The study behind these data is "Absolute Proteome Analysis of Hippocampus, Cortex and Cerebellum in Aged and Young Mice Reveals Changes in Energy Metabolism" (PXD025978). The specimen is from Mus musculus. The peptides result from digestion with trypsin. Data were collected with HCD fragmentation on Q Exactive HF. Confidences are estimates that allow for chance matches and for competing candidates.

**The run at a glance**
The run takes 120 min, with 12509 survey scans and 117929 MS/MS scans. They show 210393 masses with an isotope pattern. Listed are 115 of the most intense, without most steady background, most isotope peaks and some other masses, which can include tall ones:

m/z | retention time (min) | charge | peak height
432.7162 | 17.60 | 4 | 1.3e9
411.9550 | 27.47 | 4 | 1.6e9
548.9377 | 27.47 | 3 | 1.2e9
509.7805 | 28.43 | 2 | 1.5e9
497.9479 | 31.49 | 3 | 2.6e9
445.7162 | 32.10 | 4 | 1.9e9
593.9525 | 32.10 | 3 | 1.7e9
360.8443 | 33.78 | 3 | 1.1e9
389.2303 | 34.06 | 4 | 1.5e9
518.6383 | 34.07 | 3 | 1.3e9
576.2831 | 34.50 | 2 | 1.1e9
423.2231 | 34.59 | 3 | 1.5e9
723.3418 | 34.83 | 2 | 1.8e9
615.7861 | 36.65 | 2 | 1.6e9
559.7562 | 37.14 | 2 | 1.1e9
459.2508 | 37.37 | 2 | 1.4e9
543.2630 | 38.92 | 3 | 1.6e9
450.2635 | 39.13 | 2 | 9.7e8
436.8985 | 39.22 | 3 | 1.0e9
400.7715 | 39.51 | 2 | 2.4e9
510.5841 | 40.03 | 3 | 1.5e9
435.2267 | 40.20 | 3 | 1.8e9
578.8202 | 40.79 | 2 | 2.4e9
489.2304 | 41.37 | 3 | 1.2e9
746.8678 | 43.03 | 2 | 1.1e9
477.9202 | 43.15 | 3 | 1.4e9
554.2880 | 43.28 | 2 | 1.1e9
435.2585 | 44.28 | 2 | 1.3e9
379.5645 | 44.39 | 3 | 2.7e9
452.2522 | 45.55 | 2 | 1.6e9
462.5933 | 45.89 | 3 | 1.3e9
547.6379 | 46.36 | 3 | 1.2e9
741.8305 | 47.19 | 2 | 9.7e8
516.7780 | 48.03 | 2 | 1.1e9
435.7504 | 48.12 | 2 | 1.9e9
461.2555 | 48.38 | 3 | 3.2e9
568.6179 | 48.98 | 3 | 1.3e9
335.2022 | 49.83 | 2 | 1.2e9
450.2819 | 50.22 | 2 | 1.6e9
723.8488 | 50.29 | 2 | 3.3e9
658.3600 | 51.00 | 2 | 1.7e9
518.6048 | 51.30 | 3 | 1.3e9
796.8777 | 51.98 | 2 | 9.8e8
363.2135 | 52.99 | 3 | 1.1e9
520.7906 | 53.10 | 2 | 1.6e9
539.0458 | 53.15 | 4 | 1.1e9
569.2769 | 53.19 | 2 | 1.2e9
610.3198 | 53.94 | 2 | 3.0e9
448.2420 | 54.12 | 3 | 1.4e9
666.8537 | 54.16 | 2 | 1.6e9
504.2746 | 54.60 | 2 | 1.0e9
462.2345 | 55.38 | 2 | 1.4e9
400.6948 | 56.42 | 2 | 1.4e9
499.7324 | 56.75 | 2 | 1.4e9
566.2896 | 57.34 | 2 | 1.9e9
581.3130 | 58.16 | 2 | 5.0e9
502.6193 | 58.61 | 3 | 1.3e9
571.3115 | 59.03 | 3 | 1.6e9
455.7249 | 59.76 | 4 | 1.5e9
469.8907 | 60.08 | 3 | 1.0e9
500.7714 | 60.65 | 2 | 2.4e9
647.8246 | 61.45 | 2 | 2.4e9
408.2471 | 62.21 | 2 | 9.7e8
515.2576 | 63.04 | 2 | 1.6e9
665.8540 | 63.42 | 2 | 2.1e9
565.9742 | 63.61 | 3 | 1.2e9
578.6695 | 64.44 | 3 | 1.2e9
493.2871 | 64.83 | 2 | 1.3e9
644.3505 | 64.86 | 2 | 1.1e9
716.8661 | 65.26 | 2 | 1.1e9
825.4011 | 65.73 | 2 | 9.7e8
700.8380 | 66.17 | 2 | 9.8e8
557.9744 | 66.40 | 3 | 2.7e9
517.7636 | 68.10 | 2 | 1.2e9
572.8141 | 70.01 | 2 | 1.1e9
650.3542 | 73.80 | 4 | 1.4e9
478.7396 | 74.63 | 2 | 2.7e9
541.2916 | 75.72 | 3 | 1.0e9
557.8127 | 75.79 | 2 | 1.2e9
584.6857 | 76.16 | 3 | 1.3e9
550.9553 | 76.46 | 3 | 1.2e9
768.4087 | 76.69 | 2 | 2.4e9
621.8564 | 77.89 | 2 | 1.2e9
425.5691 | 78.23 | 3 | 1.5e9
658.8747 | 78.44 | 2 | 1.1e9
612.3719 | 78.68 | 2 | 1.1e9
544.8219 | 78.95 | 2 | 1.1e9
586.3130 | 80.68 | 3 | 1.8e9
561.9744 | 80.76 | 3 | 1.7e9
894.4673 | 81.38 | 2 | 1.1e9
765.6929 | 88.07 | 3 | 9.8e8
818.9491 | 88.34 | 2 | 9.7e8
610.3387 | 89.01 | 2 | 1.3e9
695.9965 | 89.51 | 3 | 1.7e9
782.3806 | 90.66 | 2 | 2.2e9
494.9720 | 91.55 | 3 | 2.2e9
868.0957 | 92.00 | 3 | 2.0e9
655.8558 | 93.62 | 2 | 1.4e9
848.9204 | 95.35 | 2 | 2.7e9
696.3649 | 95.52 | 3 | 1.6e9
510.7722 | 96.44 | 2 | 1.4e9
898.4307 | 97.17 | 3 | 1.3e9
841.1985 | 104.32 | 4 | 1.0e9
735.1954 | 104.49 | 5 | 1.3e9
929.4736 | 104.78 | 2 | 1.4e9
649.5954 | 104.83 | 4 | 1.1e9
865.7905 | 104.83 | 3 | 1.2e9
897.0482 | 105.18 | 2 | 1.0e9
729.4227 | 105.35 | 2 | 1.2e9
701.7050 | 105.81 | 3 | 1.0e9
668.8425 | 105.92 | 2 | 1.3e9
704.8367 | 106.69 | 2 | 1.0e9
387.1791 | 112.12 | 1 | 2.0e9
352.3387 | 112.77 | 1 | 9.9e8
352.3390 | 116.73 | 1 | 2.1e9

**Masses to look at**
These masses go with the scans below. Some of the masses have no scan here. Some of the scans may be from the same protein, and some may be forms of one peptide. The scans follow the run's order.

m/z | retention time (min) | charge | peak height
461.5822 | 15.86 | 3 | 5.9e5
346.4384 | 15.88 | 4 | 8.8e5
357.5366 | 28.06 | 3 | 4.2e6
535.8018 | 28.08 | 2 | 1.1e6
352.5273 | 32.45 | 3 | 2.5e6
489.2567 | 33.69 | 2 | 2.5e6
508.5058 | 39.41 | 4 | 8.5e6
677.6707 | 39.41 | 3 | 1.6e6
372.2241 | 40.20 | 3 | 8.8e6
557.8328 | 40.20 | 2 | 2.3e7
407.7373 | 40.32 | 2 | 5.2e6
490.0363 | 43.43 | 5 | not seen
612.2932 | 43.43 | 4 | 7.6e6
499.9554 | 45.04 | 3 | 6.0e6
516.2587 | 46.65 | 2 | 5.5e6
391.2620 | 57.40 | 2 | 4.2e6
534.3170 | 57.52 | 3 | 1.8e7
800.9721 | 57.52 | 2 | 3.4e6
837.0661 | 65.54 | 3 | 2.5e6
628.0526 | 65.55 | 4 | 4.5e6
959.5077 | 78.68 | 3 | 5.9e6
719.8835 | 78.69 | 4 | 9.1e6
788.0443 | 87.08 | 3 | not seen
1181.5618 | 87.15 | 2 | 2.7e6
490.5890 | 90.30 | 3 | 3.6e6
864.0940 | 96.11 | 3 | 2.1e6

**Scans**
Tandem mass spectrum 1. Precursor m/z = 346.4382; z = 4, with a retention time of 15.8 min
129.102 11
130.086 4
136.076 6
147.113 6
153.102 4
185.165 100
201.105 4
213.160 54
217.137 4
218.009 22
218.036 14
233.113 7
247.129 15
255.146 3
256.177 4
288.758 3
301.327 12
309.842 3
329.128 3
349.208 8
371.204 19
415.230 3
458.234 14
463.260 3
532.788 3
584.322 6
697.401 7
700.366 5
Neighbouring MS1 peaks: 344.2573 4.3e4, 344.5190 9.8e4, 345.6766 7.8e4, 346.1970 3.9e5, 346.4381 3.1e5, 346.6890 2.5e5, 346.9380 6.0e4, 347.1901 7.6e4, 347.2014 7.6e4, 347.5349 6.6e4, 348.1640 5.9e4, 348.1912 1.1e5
Hits:
#1 RVDSPMLSRHGK (prob. 0.99)
Source protein: Serine/threonine-protein kinase BRSK1 (Brsk1, Q5RJI5)
Peak annotations:
b3+ 371.20
b4+ 458.23
y1-H2O+ 129.10
y6++ 349.21
y6+ 697.40
y5+ 584.32
y1+ 147.11
y1-NH3+ 130.09
b2+ 256.18
y8++ 463.26

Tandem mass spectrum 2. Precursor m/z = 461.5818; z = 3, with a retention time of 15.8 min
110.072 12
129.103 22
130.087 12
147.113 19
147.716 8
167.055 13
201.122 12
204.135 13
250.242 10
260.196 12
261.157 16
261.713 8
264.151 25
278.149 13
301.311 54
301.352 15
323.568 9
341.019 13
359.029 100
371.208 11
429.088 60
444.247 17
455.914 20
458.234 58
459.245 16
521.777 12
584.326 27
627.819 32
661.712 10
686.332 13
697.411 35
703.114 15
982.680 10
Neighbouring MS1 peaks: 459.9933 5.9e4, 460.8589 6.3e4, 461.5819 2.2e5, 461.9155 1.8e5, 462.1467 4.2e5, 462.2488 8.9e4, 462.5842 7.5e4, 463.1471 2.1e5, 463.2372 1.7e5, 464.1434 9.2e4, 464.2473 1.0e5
The same neutral mass as scan 1, in a different charge state and at about the same time. Shared peaks include that scan's b3+, b4+, y1+, y5+ and y6+.
Hits:
#1 RVDSPMLSRHGK (prob. 0.99)
Source protein: Serine/threonine-protein kinase BRSK1 (Brsk1, Q5RJI5)
Peak annotations:
b4+ 458.23
y6+ 697.41
y5+ 584.33
y1-H2O+ 129.10
parent-NH3+++ 455.91
y1+ 147.11
y2+ 204.14
b5++ 278.15
b6+ 686.33
b9++ 521.78
y1-NH3+ 130.09
Imm-H 110.07
b3+ 371.21

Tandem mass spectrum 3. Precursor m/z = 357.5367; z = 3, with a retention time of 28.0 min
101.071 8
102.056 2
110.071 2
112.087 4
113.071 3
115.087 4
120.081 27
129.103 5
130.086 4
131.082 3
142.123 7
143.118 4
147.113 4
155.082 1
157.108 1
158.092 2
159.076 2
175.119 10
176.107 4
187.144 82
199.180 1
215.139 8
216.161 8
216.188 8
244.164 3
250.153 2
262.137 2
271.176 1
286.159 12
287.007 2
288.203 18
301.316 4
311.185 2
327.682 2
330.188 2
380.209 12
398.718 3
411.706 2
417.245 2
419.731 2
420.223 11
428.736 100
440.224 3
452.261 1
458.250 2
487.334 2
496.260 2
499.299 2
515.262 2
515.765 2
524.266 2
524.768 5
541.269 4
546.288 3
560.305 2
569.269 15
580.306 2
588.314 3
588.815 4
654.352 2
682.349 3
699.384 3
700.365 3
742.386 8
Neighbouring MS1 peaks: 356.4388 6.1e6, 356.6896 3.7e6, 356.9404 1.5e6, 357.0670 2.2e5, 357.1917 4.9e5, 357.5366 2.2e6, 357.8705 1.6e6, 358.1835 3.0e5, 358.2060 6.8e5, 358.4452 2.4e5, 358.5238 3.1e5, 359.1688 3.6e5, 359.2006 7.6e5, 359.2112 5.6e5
Hits:
#1 TIPGREELR (prob. 0.99)
Source protein: Disks large-associated protein 3 (Dlgap3, Q6PFD5)
Peak annotations:
y7++ 428.74
a2+ 187.14
y2+ 288.20
PGREE internal 569.27
y6++ 380.21
y7+++ 286.16
y7-NH3++ 420.22
y1+ 175.12
b2+ 215.14
y6-NH3+ 742.39
Imm-R-NH3 112.09
PGREEL internal 682.35
y4+ 546.29
PGRE internal 440.22
y7-H2O++ 419.73
b6++ 327.68
y3+ 417.25
y1-NH3+ 158.09
Imm-E 102.06
b6+ 654.35
PGR internal 311.19
PG internal 155.08
y2-NH3+ 271.18
y1-H2O+ 157.11

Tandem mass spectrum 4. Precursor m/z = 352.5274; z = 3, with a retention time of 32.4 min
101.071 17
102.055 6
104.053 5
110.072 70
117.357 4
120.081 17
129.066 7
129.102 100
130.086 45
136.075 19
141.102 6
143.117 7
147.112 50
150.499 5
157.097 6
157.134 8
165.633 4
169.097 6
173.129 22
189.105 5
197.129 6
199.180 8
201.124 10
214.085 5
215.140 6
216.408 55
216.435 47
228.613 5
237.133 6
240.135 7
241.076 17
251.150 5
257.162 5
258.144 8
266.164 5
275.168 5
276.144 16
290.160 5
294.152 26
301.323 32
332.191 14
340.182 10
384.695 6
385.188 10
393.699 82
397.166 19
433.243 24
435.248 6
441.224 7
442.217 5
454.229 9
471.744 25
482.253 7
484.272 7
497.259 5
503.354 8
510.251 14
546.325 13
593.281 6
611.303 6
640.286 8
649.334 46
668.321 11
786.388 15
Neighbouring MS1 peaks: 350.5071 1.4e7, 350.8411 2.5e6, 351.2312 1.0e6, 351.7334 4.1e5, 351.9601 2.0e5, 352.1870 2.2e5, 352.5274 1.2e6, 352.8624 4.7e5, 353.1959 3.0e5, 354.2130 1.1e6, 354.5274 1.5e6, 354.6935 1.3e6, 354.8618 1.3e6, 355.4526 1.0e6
Hits:
#1 LGVHCITGQK (prob. 0.99)
Source protein: Serine/threonine-protein kinase BRSK1 (Brsk1, Q5RJI5)
Peak annotations:
y1-H2O+ 129.10
y7++ 393.70
Imm-H 110.07
y1+ 147.11
y6+ 649.33
y1-NH3+ 130.09
y9++ 471.74
y4+ 433.24
GVHC internal 397.17
Imm-Q 101.07
HC internal 241.08
y7+ 786.39
b5+ 510.25
y3+ 332.19
y5+ 546.33
y7-NH3++ 385.19
y2-NH3+ 258.14
a5+ 482.25
a2+ 143.12
IT internal 215.14
IT-H2O internal 197.13
y7-H2O++ 384.70
VH internal 237.13
GV internal 157.10
y2-H2O+ 257.16
y2+ 275.17

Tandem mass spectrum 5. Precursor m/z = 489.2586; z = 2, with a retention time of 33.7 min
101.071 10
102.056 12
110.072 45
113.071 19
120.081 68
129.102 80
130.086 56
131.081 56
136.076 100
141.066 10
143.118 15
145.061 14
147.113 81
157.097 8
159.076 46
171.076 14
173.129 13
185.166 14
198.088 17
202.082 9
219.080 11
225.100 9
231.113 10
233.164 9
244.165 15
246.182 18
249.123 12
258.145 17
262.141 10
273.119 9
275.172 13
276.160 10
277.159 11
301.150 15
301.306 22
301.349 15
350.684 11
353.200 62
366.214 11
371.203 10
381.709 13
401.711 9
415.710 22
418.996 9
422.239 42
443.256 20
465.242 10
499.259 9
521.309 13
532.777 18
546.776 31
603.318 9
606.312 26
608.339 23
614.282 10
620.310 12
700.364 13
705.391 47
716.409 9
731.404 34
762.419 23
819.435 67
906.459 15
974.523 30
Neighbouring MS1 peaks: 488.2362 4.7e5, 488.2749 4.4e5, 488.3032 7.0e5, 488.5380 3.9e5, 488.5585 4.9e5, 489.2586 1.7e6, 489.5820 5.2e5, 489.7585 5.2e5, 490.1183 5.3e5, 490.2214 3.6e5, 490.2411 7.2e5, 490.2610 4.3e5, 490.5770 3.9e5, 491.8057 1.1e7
Hits:
#1 ASGGPSVFQK (prob. 0.99)
Source protein: Serine/threonine-protein kinase BRSK1 (Brsk1, Q5RJI5)
Peak annotations:
y1+ 147.11
y1-H2O+ 129.10
Imm-F 120.08
y8+ 819.44
y6++ 353.20
y1-NH3+ 130.09
a2+ 131.08
y6+ 705.39
b2+ 159.08
y3+ 422.24
y5+ 608.34
y7+ 762.42
y2-NH3+ 258.15
b3-H2O+ 198.09
y9+ 906.46
SG internal 145.06
y2+ 275.17
y7++ 381.71
y4+ 521.31
Imm-Q 101.07
b2-H2O+ 141.07
SGG internal 202.08
y8-NH3++ 401.71
b4+ 273.12

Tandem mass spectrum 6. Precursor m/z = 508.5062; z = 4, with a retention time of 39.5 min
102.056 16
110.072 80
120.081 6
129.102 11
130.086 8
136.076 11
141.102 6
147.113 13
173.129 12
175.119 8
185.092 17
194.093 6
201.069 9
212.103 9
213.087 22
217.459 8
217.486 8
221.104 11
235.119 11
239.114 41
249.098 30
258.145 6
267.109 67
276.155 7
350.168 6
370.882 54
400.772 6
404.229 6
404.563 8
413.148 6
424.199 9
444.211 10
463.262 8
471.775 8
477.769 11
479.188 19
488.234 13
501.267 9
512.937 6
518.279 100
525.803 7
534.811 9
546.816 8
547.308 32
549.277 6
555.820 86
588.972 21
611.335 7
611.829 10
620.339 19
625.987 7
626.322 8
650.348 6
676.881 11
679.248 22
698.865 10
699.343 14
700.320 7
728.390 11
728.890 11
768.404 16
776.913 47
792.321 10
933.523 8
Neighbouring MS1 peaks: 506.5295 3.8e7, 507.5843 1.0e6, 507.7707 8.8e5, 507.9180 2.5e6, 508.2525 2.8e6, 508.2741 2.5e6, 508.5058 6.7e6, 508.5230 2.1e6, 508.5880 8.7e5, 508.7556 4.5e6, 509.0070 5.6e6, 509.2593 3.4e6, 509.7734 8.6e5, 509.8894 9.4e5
Hits:
#1 HEPDPCLEPAPGRRVAMR (prob. 0.99)
Source protein: Serine/threonine-protein kinase BRSK1 (Brsk1, Q5RJI5)
Peak annotations:
y14+++ 518.28
y10++ 555.82
Imm-H 110.07
b2+ 267.11
y10+++ 370.88
y14++ 776.91
a2+ 239.11
y10-NH3++ 547.31
b2-H2O+ 249.10
b6+ 679.25
PD internal 213.09
y16+++ 588.97
y11++ 620.34
b4+ 479.19
PD-CO internal 185.09
Imm-E 102.06
y14-NH3++ 768.40
y13++ isotope 728.89
y12++ 676.88
y13++ 728.39
y11-NH3++ 611.83
PC internal 201.07
y8++ 471.78
y8-NH3++ 463.26
y1+ 175.12
b13++ 700.32
y11-H2O++ 611.34
PDPC internal 413.15

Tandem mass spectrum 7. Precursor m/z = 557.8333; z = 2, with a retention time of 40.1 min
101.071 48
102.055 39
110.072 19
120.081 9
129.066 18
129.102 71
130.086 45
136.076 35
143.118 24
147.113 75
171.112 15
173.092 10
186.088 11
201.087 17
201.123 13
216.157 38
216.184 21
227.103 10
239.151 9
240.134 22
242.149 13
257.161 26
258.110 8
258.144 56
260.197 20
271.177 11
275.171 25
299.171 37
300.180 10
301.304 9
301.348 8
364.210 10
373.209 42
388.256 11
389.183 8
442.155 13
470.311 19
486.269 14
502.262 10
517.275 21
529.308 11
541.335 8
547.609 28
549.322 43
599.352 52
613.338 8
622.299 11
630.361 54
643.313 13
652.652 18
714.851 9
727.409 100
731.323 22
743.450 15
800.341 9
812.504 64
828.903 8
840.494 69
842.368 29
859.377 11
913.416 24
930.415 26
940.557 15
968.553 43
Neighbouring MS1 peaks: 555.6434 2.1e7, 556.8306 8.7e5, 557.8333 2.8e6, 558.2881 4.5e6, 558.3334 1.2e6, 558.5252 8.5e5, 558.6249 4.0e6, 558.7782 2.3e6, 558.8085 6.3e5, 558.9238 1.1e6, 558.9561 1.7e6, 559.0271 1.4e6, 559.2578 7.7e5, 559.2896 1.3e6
Hits:
#1 RLSLEQIQK (prob. 0.99)
Source protein: Serine/threonine-protein kinase BRSK1 (Brsk1, Q5RJI5)
Peak annotations:
b6+ 727.41
y1+ 147.11
y1-H2O+ 129.10
b7+ 840.49
a7+ 812.50
y2-NH3+ 258.14
b5+ 599.35
Imm-Q 101.07
y1-NH3+ 130.09
b8+ 968.55
parent-NH3++ 549.32
Imm-E 102.06
y2-H2O+ 257.16
y2+ 275.17
b4+ 470.31
a8+ 940.56
y3+ 388.26
b6++ 364.21
b5++ 300.18

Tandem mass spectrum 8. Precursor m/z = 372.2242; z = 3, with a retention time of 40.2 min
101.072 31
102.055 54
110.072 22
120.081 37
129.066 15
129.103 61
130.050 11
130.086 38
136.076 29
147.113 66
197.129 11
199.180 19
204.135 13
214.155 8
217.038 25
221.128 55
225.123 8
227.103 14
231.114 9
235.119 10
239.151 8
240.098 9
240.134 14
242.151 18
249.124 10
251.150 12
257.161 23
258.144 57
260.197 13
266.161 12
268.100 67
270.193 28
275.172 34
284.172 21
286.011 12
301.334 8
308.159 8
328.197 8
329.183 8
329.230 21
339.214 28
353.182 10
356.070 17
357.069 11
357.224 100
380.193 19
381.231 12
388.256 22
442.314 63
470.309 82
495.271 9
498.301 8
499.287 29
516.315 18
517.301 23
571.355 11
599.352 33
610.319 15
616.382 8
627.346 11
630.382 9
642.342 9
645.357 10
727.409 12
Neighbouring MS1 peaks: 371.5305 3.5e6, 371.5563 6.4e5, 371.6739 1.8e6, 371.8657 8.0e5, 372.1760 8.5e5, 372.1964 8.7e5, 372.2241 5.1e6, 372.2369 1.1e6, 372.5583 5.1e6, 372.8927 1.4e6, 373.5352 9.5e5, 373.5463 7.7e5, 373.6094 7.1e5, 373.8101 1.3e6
Same neutral mass as scan 7, at another charge and at about the same time. The peaks in common include scan 7's b4+, b5+, b6+, y1+, y2+ and y3+.
Hits:
#1 RLSLEQIQK (prob. 0.99)
Source protein: Serine/threonine-protein kinase BRSK1 (Brsk1, Q5RJI5)
Peak annotations:
b3+ 357.22
b4+ 470.31
y1+ 147.11
a4+ 442.31
y1-H2O+ 129.10
y2-NH3+ 258.14
Imm-E 102.06
y1-NH3+ 130.09
y2+ 275.17
b5+ 599.35
Imm-Q 101.07
y4-NH3+ 499.29
b2+ 270.19
b3-H2O+ 339.21
y2-H2O+ 257.16
y3+ 388.26
a3+ 329.23
y4+ 516.32
b6+ 727.41
a5+ 571.36
y5-H2O+ 627.35
y5+ 645.36
y4-H2O+ 498.30

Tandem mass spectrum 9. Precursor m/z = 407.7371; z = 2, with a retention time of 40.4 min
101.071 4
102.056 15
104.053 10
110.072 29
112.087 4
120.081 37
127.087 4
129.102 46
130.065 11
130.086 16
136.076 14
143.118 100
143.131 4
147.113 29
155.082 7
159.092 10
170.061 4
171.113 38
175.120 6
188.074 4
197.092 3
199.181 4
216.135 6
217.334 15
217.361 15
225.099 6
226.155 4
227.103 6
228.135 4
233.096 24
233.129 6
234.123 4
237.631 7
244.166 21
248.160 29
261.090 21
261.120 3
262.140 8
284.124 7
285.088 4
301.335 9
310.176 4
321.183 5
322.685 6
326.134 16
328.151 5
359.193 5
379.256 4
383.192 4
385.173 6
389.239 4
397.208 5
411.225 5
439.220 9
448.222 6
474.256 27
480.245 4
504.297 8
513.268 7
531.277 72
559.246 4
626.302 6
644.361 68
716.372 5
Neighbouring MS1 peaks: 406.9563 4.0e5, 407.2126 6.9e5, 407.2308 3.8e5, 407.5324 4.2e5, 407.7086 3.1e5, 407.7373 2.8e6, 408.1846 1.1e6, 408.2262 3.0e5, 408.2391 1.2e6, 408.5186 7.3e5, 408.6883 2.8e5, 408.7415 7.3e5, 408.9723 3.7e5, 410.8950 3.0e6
Hits:
#1 GLLGPETK (prob. 0.98)
Source protein: Disks large-associated protein 3 (Dlgap3, Q6PFD5)
Peak annotations:
a2+ 143.12
y5+ 531.28
y6+ 644.36
y1-H2O+ 129.10
b2+ 171.11
y2+ 248.16
y1+ 147.11
y4+ 474.26
y1-NH3+ 130.09
Imm-E 102.06
y5-H2O+ 513.27
y4++ 237.63
GPE internal 284.12
GP internal 155.08
PE internal 227.10
GPET internal 385.17
y6++ 322.69
PET internal 328.15
y3-H2O+ 359.19
LGPE internal 397.21
GP-CO internal 127.09

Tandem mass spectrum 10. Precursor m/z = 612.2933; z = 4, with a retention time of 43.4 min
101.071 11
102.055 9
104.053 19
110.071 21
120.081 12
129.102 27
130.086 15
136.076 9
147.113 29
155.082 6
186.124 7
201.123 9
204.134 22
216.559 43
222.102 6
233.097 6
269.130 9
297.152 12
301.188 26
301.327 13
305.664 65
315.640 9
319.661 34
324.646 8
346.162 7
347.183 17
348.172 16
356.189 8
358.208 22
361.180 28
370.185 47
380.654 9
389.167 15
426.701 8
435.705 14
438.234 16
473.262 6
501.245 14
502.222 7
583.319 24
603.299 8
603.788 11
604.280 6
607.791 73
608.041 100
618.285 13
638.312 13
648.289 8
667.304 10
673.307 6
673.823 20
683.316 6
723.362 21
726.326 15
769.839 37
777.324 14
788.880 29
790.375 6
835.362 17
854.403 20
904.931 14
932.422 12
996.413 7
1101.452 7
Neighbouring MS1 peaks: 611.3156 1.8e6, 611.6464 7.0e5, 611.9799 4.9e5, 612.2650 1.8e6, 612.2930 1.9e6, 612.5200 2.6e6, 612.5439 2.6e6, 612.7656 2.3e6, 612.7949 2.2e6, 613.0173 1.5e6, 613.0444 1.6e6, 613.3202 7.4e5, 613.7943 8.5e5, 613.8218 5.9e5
Hits:
#1 RSAWHTMMVSQGRDGYPGAGPGK (prob. 0.99)
Source protein: Disks large-associated protein 3 (Dlgap3, Q6PFD5)
Peak annotations:
parent-NH3++++ 608.04
parent-H2O++++ 607.79
b6++ 370.19
b5++ 319.66
y1+ 147.11
y16++ 788.88
b6-H2O++ 361.18
y1-H2O+ 129.10
y3+ 301.19
y7+ 583.32
y4+ 358.21
y2+ 204.13
Imm-H 110.07
y15++ 723.36
y17++ 854.40
y14++ 673.82
Imm-M 104.05
y1-NH3+ 130.09
b7++ 435.71
y18++ 904.93
b5+ 638.31
b16++ 932.42
Imm-Q 101.07
Imm-Y 136.08
b7-H2O++ 426.70
y2-H2O+ 186.12
TM internal 233.10
b18+++ 673.31
PG internal 155.08
Probably mixed in: AHHSSQEMSSEYREYADSFGK [z=4] - b3+ 346.16, y4+ 438.23, b6+ 648.29, b7+ 777.32

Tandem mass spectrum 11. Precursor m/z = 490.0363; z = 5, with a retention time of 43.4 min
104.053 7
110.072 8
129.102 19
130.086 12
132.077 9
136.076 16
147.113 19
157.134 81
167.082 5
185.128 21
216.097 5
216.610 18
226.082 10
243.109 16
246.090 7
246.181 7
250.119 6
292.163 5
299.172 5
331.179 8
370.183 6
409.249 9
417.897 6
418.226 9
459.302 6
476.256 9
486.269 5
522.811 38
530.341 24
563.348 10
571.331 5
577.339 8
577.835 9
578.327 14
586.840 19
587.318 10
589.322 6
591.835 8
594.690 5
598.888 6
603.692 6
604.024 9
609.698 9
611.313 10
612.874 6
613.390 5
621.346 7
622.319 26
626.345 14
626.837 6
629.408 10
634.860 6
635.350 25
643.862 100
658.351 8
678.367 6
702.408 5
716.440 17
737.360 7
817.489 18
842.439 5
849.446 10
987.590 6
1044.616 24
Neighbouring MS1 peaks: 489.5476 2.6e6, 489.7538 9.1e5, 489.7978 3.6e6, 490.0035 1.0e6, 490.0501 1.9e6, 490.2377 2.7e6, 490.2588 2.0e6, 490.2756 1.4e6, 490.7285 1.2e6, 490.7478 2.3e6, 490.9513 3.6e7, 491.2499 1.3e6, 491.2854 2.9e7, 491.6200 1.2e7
Hits:
#1 RSAWHTMMVSQGRDGYPGAGPGK (prob. 0.60)
Source protein: Disks large-associated protein 3 (Dlgap3, Q6PFD5), if the peptide is right
Peak annotations:
y1-H2O+ 129.10
y1+ 147.11
Imm-Y 136.08
y1-NH3+ 130.09
Imm-H 110.07
Imm-M 104.05
b6++ 370.18
y7++ 292.16
y6+ 486.27

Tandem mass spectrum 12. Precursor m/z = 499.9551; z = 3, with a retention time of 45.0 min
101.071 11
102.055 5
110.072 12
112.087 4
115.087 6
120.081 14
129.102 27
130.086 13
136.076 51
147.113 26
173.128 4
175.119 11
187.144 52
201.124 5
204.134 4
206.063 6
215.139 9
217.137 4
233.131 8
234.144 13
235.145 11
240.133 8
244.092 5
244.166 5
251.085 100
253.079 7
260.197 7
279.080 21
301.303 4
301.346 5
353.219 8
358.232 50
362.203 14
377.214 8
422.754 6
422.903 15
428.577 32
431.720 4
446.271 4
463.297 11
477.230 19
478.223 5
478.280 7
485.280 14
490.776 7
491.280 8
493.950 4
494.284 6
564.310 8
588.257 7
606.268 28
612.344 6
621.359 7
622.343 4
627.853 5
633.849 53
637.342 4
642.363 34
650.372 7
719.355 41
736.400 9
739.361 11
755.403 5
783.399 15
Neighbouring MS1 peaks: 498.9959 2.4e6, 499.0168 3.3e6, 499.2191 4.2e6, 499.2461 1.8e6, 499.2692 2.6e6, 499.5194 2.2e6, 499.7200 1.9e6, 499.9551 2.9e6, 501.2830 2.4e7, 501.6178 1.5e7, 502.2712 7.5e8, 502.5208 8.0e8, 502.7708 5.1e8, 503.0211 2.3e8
Against scan 3, the neutral mass is about 427.26 Da heavier. Shared peaks include that scan's b2+ and y1+. Shifted by that mass, divided by the ion's charge: that scan's y7++ to 642.36 (y11++ here), y7+++ to 428.58 (y11+++ here).
Hits:
#1 TIPGREELRSLAR (prob. 0.70)
Source protein: Disks large-associated protein 3 (Dlgap3, Q6PFD5), if the peptide is right
Peak annotations:
y11-NH3++ 633.85
a2+ 187.14
y6++ 358.23
y11++ 642.36
y11+++ 428.58
b7+ 783.40
y1+ 175.12
b2+ 215.14
parent-NH3+++ 494.28
y7++ 422.75
a7+ 755.40
Imm-E 102.06
y4+ 446.27
Imm-R-NH3 112.09
parent-H2O+++ 493.95

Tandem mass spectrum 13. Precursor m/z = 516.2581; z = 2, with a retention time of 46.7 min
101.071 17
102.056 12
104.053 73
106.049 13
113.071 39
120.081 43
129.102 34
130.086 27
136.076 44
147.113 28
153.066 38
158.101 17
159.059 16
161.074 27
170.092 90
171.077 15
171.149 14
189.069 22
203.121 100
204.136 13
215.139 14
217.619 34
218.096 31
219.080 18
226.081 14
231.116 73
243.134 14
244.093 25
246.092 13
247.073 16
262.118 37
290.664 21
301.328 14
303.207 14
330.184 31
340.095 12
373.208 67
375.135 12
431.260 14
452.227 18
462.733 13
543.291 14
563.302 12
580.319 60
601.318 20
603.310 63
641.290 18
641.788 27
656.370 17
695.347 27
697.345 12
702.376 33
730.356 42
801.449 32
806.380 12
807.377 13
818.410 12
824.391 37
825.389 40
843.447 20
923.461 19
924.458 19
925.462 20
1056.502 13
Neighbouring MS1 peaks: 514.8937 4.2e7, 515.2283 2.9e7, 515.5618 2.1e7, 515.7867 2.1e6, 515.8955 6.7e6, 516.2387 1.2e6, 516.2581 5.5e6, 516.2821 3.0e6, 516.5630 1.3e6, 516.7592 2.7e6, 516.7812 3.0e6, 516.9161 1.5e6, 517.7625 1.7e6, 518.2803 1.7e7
Hits:
#1 GMIEVEPEK (prob. 0.99)
Source protein: Serine/threonine-protein kinase BRSK1 (Brsk1, Q5RJI5)
Peak annotations:
Imm-M 104.05
y3+ 373.21
y6+ 730.36
y1-H2O+ 129.10
y1+ 147.11
a2+ 161.07
y1-NH3+ 130.09
b2+ 189.07
y5+ 601.32
y7+ 843.45
b6-H2O+ 641.29
Imm-E 102.06
Probably mixed in: NMQDMVEDYRNK [z=3] - b2+ 246.09, y4+ 580.32, y5+ 695.35, y6+ 824.39, y7+ 923.46

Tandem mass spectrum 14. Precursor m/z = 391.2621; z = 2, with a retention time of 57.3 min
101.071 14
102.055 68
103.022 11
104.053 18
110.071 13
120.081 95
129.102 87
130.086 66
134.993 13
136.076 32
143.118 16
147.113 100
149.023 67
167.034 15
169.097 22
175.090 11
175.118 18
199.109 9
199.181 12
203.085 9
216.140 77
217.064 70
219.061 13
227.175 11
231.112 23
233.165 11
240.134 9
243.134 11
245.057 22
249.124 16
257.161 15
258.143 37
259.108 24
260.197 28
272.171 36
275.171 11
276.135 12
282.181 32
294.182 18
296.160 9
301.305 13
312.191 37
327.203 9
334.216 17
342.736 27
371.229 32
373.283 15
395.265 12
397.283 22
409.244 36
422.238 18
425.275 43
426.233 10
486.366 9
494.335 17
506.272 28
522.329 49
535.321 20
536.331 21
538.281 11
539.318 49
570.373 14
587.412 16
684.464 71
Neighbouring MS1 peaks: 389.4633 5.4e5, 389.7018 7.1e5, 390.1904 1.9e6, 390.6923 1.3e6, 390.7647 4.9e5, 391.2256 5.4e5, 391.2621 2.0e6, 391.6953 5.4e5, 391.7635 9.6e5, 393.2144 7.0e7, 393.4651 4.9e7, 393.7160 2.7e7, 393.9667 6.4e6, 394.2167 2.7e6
Hits:
#1 PPTLIIK (prob. 0.99)
Source protein: Disks large-associated protein 3 (Dlgap3, Q6PFD5)
Peak annotations:
y1+ 147.11
y1-H2O+ 129.10
y6+ 684.46
y1-NH3+ 130.09
b5+ 522.33
PTLI internal 425.28
PTL internal 312.19
b4+ 409.24
y2+ 260.20
y6++ 342.74
PTL-H2O internal 294.18
a5+ 494.34
y5+ 587.41
y3+ 373.28
y4+ 486.37
b3+ 296.16

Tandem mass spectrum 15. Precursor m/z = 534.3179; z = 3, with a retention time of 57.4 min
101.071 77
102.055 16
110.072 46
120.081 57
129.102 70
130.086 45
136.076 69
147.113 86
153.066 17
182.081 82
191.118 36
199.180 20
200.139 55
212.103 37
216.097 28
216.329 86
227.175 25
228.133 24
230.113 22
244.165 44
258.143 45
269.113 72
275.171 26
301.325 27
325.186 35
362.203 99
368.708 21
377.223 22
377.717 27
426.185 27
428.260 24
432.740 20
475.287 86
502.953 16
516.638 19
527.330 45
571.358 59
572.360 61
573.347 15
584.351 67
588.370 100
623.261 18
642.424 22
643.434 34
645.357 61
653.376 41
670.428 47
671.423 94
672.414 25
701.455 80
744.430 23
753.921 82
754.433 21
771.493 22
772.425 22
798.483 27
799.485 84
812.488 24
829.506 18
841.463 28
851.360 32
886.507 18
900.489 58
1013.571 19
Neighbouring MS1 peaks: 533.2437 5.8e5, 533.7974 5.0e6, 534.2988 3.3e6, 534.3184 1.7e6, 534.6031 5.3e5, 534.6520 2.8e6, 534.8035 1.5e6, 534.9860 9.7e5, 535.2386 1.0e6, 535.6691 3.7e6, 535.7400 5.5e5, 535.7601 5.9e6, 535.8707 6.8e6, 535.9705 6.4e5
Hits:
#1 IRSAVGSTQLLLSQK (prob. 0.99)
Source protein: Disks large-associated protein 3 (Dlgap3, Q6PFD5)
Peak annotations:
y5+ 588.37
y3+ 362.20
y1+ 147.11
y4+ 475.29
y6+ 701.46
Imm-Q 101.07
y1-H2O+ 129.10
b6+ 584.35
b9+ 900.49
y1-NH3+ 130.09
y2-NH3+ 258.14
b5+ 527.33
b7-H2O+ 653.38
b8-H2O++ 377.72
y2+ 275.17
AVG internal 228.13
b4+ 428.26
y7-NH3+ 812.49
y14++ 744.43
b8+ 772.43
b10+ 1013.57
y7+ 829.51

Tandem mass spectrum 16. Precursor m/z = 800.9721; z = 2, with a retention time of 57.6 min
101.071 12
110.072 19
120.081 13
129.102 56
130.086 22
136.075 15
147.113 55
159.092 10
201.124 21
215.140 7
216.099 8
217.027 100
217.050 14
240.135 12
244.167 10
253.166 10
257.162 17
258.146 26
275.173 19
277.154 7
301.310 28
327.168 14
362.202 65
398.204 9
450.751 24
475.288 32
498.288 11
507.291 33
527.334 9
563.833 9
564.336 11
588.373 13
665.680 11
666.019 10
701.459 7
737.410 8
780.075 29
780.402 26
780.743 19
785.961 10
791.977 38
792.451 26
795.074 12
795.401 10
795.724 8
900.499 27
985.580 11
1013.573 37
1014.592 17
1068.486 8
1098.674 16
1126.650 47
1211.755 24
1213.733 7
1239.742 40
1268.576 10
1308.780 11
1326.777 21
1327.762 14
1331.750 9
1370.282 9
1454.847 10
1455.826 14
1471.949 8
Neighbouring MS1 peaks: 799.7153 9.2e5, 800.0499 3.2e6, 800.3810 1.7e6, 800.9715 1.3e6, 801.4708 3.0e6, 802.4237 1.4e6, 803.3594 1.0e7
Same neutral mass as scan 15, at another charge and at about the same time. Shared peaks include that scan's b9+, b10+, y1+, y2+, y3+, y4+, y5+ and y6+.
Hits:
#1 IRSAVGSTQLLLSQK (prob. 0.99)
Source protein: Disks large-associated protein 3 (Dlgap3, Q6PFD5)
Peak annotations:
y3+ 362.20
y1-H2O+ 129.10
y1+ 147.11
b11+ 1126.65
b12+ 1239.74
parent-H2O++ 791.98
b10+ 1013.57
b10++ 507.29
y4+ 475.29
b9+ 900.50
parent-NH3++ 792.45
y2-NH3+ 258.15
a12+ 1211.76
b9++ 450.75
y1-NH3+ 130.09
LS internal 201.12
b13+ 1326.78
y2+ 275.17
y2-H2O+ 257.16
y5+ 588.37
Imm-Q 101.07
a10+ 985.58
b13-H2O+ 1308.78
b11++ isotope 564.34
b10-H2O++ 498.29
b2-NH3+ 253.17
b14+ 1454.85
b11++ 563.83
y13+ 1331.75
b5+ 527.33
SQ internal 216.10
y6+ 701.46

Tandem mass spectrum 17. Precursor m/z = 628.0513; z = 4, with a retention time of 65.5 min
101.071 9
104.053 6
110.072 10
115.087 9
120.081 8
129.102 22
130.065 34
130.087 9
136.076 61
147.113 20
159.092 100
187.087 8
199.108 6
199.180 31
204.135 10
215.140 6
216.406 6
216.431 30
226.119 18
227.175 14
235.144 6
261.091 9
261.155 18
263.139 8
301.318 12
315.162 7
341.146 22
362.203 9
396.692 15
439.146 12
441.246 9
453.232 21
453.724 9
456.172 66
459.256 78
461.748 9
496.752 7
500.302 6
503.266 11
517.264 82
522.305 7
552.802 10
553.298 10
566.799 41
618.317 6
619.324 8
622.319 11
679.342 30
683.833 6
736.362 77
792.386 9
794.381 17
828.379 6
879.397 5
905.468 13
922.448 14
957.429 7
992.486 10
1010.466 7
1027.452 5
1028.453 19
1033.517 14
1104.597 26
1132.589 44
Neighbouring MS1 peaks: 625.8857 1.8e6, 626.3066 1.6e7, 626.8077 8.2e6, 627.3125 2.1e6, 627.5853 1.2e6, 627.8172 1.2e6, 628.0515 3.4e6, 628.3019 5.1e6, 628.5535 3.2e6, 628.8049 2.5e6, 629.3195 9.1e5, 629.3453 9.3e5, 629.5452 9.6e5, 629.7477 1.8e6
Hits:
#1 ARTYHYLQVPQDDWGGYPTGGK (prob. 0.99)
Source protein: Disks large-associated protein 3 (Dlgap3, Q6PFD5)
Peak annotations:
Imm-W 159.09
b8++ 517.26
y5+ 459.26
y8+ 736.36
PQDD internal 456.17
Imm-Y 136.08
b9+ 1132.59
b9++ 566.80
y7+ 679.34
a9+ 1104.60
y1-H2O+ 129.10
PQD internal 341.15
b7++ 453.23
y1+ 147.11
PQ internal 226.12
y3+ 261.16
b13++ 794.38
b6++ 396.69
b8+ 1033.52
y9+ 922.45
b7+ 905.47
y6+ 622.32
y2+ 204.14
Imm-H 110.07
Imm-Q 101.07
y1-NH3+ 130.09
b6+ 792.39
y4+ 362.20
y5-H2O+ 441.25
b5++ 315.16
PT internal 199.11

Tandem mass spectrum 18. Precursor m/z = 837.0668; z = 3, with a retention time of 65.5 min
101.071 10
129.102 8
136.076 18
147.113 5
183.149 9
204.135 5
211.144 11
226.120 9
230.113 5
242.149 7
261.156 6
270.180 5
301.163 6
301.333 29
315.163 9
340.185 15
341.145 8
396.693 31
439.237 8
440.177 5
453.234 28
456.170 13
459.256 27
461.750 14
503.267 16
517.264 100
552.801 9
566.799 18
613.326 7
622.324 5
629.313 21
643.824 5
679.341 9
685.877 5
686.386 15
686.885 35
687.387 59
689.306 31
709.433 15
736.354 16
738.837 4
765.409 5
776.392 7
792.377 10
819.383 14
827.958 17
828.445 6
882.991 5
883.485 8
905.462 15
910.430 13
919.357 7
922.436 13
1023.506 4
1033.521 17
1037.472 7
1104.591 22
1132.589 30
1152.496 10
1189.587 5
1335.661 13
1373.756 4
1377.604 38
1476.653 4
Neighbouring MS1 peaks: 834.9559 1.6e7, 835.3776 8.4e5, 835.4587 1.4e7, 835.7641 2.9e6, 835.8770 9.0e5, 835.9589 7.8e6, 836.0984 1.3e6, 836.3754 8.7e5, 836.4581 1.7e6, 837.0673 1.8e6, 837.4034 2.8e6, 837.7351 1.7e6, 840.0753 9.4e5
Same neutral mass as scan 17, at another charge and at about the same time. The peaks in common include scan 17's b9++, y1+, y2+, y3+, y5+, y6+, y7+ and y9+.
Hits:
#1 ARTYHYLQVPQDDWGGYPTGGK (prob. 0.99)
Source protein: Disks large-associated protein 3 (Dlgap3, Q6PFD5)
Peak annotations:
b8++ 517.26
y13+ 1377.60
b6++ 396.69
y13++ 689.31
b9+ 1132.59
b7++ 453.23
y5+ 459.26
a9+ 1104.59
b5+ 629.31
Imm-Y 136.08
b9++ 566.80
b8+ 1033.52
b7+ 905.46
y9+ 922.44
PQDD internal 456.17
y11+ 1152.50
b6+ 792.38
Imm-Q 101.07
b5++ 315.16
y7+ 679.34
PQ internal 226.12
PQD internal 341.15
y1-H2O+ 129.10
LQ internal 242.15
y10+ 1037.47
y3+ 261.16
y6+ 622.32
y2+ 204.14
y1+ 147.11
y14++ 738.84

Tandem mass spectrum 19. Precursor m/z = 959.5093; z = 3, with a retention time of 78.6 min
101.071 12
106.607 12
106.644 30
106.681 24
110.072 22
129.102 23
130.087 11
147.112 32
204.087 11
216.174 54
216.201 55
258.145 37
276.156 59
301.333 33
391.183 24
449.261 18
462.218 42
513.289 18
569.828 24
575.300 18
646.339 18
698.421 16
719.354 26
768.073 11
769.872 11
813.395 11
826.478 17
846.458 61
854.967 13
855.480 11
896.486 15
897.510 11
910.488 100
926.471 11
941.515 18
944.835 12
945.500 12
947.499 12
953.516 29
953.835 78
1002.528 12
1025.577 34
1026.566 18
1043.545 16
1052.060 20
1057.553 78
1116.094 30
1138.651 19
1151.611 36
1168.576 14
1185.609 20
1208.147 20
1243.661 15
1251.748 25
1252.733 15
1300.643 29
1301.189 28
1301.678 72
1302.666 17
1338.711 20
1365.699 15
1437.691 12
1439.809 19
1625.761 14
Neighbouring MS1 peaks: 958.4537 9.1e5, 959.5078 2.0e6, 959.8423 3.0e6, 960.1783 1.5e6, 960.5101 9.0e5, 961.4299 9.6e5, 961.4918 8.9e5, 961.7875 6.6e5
Hits:
#1 RVVETIQAQLLSTHDQPSVQALADEK (prob. 0.99)
Source protein: Serine/threonine-protein kinase BRSK1 (Brsk1, Q5RJI5)
Peak annotations:
b16++ 910.49
y10+ 1057.55
parent-NH3+++ 953.84
b15++ 846.46
y2+ 276.16
y4+ 462.22
y2-H2O+ 258.15
b21++ 1151.61
b9+ 1025.58
y1+ 147.11
b20++ 1116.09
parent-H2O+++ 953.52
y12+ 1300.64
b24++ 1301.19
y13++ 719.35
b11+ 1251.75
y3+ 391.18
b10++ 569.83
y1-H2O+ 129.10
Imm-H 110.07
b22++ 1208.15
b19++ 1052.06
y11+ 1185.61
b13+ 1439.81
b10+ 1138.65
b8++ 449.26
b9++ 513.29
y6+ 646.34
y5+ 575.30
b7+ 826.48
y24-NH3++ 1302.67
b6+ 698.42
b19-NH3++ 1043.55
b23++ 1243.66
b25++ 1365.70
y15+ 1625.76
y11-NH3+ 1168.58
b18++ 1002.53
y13+ 1437.69
Imm-Q 101.07
y14++ 769.87
y1-NH3+ 130.09
b8+ 897.51
y17++ 926.47
y15++ 813.40

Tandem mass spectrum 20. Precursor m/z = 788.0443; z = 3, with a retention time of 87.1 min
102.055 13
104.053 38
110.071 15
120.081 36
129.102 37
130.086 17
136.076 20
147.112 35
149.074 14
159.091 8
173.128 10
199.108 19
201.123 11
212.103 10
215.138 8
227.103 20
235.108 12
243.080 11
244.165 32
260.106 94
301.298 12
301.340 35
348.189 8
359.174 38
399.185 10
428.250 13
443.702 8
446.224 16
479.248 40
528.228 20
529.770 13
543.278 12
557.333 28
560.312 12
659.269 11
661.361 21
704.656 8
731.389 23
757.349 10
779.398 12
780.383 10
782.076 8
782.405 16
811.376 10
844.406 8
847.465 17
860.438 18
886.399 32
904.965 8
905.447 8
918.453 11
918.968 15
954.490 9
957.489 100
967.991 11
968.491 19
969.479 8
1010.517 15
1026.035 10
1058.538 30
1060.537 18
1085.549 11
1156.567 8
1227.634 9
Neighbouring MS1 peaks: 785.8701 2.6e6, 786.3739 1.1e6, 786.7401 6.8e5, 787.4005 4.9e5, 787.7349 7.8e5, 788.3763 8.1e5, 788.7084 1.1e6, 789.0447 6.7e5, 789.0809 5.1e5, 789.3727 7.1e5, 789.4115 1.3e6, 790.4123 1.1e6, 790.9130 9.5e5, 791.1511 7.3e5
Hits:
#1 MQVPTAEEMSSLTPESSPELAK (prob. 0.90)
Source protein: Serine/threonine-protein kinase BRSK1 (Brsk1, Q5RJI5)
Peak annotations:
y9+ 957.49
b2+ 260.11
y9++ 479.25
b3+ 359.17
Imm-M 104.05
y1-H2O+ 129.10
y1+ 147.11
b8+ 886.40
y10+ 1058.54
y5+ 557.33
y7+ 731.39
PTAEE internal 528.23
PE internal 227.10
PT internal 199.11
y8+ 860.44
y1-NH3+ 130.09
Imm-E 102.06
y10++ 529.77
y2-NH3+ 201.12
b2-NH3+ 243.08
PTAEEM internal 659.27
PTAE internal 399.19
b7+ 757.35
LT internal 215.14

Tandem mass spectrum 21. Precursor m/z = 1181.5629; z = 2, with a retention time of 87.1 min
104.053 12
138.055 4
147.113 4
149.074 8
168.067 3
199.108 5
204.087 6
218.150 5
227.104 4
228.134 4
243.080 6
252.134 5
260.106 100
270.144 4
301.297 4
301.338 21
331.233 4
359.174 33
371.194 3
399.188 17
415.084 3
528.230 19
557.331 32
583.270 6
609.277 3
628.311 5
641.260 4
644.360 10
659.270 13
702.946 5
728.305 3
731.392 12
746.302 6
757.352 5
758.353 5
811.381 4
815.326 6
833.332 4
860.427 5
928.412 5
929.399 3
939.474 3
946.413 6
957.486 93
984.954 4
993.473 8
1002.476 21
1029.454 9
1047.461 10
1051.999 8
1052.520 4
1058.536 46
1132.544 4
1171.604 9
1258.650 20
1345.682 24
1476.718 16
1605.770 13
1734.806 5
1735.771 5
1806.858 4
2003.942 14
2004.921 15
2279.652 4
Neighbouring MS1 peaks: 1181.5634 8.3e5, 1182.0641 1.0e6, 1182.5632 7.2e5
The same neutral mass as scan 20, in a different charge state and at about the same time. The peaks in common include that scan's b3+, b7+, y1+, y5+, y7+, y8+, y9+ and y10+.
Hits:
#1 MQVPTAEEMSSLTPESSPELAK (prob. 0.99)
Source protein: Serine/threonine-protein kinase BRSK1 (Brsk1, Q5RJI5)
Peak annotations:
b2+ 260.11
y9+ 957.49
y10+ 1058.54
b3+ 359.17
y5+ 557.33
y13+ 1345.68
y19++ 1002.48
y12+ 1258.65
PTAEE internal 528.23
PTAE internal 399.19
y14+ 1476.72
y19+ 2003.94
y15+ 1605.77
PTAEEM internal 659.27
y7+ 731.39
Imm-M 104.05
y6+ 644.36
y19-H2O++ 993.47
b2-NH3+ 243.08
b6+ 628.31
y2+ 218.15
PT internal 199.11
PTA-H2O internal 252.13
y8+ 860.43
y16+ 1734.81
b7+ 757.35
y3+ 331.23
y1+ 147.11
PE internal 227.10
PTA internal 270.14
QV internal 228.13
y9-H2O+ 939.47

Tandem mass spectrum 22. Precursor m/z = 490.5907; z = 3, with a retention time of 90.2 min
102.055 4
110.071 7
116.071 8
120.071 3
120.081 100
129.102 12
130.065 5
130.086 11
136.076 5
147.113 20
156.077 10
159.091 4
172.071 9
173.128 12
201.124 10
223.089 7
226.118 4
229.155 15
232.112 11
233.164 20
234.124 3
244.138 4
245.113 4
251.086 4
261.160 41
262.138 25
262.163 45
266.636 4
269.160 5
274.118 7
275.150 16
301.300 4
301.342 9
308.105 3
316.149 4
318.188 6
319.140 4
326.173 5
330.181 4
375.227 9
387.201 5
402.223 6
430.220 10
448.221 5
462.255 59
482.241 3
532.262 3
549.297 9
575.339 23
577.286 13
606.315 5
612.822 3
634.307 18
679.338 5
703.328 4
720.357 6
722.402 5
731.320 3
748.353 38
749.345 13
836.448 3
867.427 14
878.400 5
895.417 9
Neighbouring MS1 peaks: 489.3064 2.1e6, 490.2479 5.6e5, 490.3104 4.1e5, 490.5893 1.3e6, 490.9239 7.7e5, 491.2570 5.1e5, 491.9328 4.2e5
Hits:
#1 RSWFGNFISLDK (prob. 0.99)
Source protein: Serine/threonine-protein kinase BRSK1 (Brsk1, Q5RJI5)
Peak annotations:
Imm-F 120.08
y4+ 462.26
FI internal 261.16
b6+ 748.35
y2+ 262.14
y5+ 575.34
FI-CO internal 233.16
y1+ 147.11
b5+ 634.31
a7+ 867.43
b4+ 577.29
IS-CO internal 173.13
y1-H2O+ 129.10
y1-NH3+ 130.09
IS internal 201.12
b3+ 430.22
GN internal 172.07
b7+ 895.42
y3+ 375.23
SW internal 274.12
a6+ 720.36
a3+ 402.22
b7++ 448.22
b7-NH3+ 878.40
y6+ 722.40
a5+ 606.32
FGN internal 319.14
b2+ 244.14
SLD internal 316.15
Imm-W 159.09
y2-NH3+ 245.11
b6-NH3+ 731.32
y7+ 836.45

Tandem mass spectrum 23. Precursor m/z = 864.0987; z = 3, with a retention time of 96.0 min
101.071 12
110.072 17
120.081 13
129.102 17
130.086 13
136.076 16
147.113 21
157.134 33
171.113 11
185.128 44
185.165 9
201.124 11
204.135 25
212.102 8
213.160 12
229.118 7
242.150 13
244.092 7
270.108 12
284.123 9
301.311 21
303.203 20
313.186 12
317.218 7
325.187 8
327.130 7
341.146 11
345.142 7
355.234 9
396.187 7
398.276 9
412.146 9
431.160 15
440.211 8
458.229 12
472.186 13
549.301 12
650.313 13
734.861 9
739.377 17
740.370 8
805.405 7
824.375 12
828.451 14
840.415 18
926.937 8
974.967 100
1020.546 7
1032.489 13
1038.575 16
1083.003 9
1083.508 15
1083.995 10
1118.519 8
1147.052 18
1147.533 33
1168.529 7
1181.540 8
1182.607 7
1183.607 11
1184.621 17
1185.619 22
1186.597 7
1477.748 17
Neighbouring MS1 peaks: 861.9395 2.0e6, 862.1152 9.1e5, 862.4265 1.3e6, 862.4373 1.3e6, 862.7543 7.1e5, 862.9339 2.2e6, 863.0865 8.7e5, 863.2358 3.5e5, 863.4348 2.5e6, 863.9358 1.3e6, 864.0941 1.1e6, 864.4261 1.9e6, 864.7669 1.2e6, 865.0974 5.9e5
Hits:
#1 ALIGATDPGDAMPGTIRGDFCVEVGK (prob. 0.90)
Source protein: Nucleoside diphosphate kinase (Ndk3, Q9JIK8)
Peak annotations:
y19++ 974.97
b2+ 185.13
a2+ 157.13
y2+ 204.14
y1+ 147.11
y3+ 303.20
y16++ 840.42
y14+ 1477.75
y1-H2O+ 129.10
y14++ 739.38
y21++ isotope 1083.51
y1-NH3+ 130.09
PGDAM internal 472.19
y20++ 1032.49
IGA internal 242.15
Imm-F 120.08
DPG internal 270.11
PGDA internal 341.15
IG internal 171.11
VE-CO internal 201.12
y21++ 1083.00
b4+ 355.23
y22++ 1118.52
GDA internal 244.09
GATD internal 345.14
VE internal 229.12

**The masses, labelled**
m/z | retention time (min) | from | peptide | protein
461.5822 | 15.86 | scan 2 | RVDSPMLSRHGK | Brsk1
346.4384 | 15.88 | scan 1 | RVDSPMLSRHGK | Brsk1
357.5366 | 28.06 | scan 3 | TIPGREELR | Dlgap3
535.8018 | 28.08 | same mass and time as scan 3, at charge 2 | TIPGREELR | Dlgap3
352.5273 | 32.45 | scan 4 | LGVHCITGQK | Brsk1
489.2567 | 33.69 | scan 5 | ASGGPSVFQK | Brsk1
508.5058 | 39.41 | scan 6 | HEPDPCLEPAPGRRVAMR | Brsk1
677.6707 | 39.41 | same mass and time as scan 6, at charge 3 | HEPDPCLEPAPGRRVAMR | Brsk1
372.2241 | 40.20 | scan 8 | RLSLEQIQK | Brsk1
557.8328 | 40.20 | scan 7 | RLSLEQIQK | Brsk1
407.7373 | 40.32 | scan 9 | GLLGPETK | Dlgap3
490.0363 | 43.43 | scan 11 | RSAWHTMMVSQGRDGYPGAGPGK (uncertain) | Dlgap3, if the peptide is right
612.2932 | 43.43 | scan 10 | RSAWHTMMVSQGRDGYPGAGPGK | Dlgap3
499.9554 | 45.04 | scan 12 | TIPGREELRSLAR (uncertain) | Dlgap3, if the peptide is right
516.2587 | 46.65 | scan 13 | GMIEVEPEK | Brsk1
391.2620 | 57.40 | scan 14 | PPTLIIK | Dlgap3
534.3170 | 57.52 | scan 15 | IRSAVGSTQLLLSQK | Dlgap3
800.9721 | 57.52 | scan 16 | IRSAVGSTQLLLSQK | Dlgap3
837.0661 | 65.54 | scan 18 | ARTYHYLQVPQDDWGGYPTGGK | Dlgap3
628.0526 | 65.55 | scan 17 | ARTYHYLQVPQDDWGGYPTGGK | Dlgap3
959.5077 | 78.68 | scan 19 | RVVETIQAQLLSTHDQPSVQALADEK | Brsk1
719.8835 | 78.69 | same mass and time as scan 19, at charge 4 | RVVETIQAQLLSTHDQPSVQALADEK | Brsk1
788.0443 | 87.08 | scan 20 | MQVPTAEEMSSLTPESSPELAK | Brsk1
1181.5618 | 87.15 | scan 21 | MQVPTAEEMSSLTPESSPELAK | Brsk1
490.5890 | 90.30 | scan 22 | RSWFGNFISLDK | Brsk1
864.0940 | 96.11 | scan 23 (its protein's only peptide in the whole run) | ALIGATDPGDAMPGTIRGDFCVEVGK | Ndk3 (rests on one peptide)

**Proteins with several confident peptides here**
- Scans 1, 2, 4, 5, 6, 7, 8, 13, 19, 20, 21 and 22: 9 peptides of Serine/threonine-protein kinase BRSK1 (Brsk1, Q5RJI5). These scans cover residues 50-59, 264-281, 290-307, 381-392, 571-604, 650-659 and 704-729 of its 778 residues.
- Scans 3, 9, 10, 14, 15, 16, 17 and 18: 6 peptides of Disks large-associated protein 3 (Dlgap3, Q6PFD5). These scans cover residues 327-357, 360-381, 606-621 and 831-845 of its 977 residues. Scans 11 and 12 may belong here too.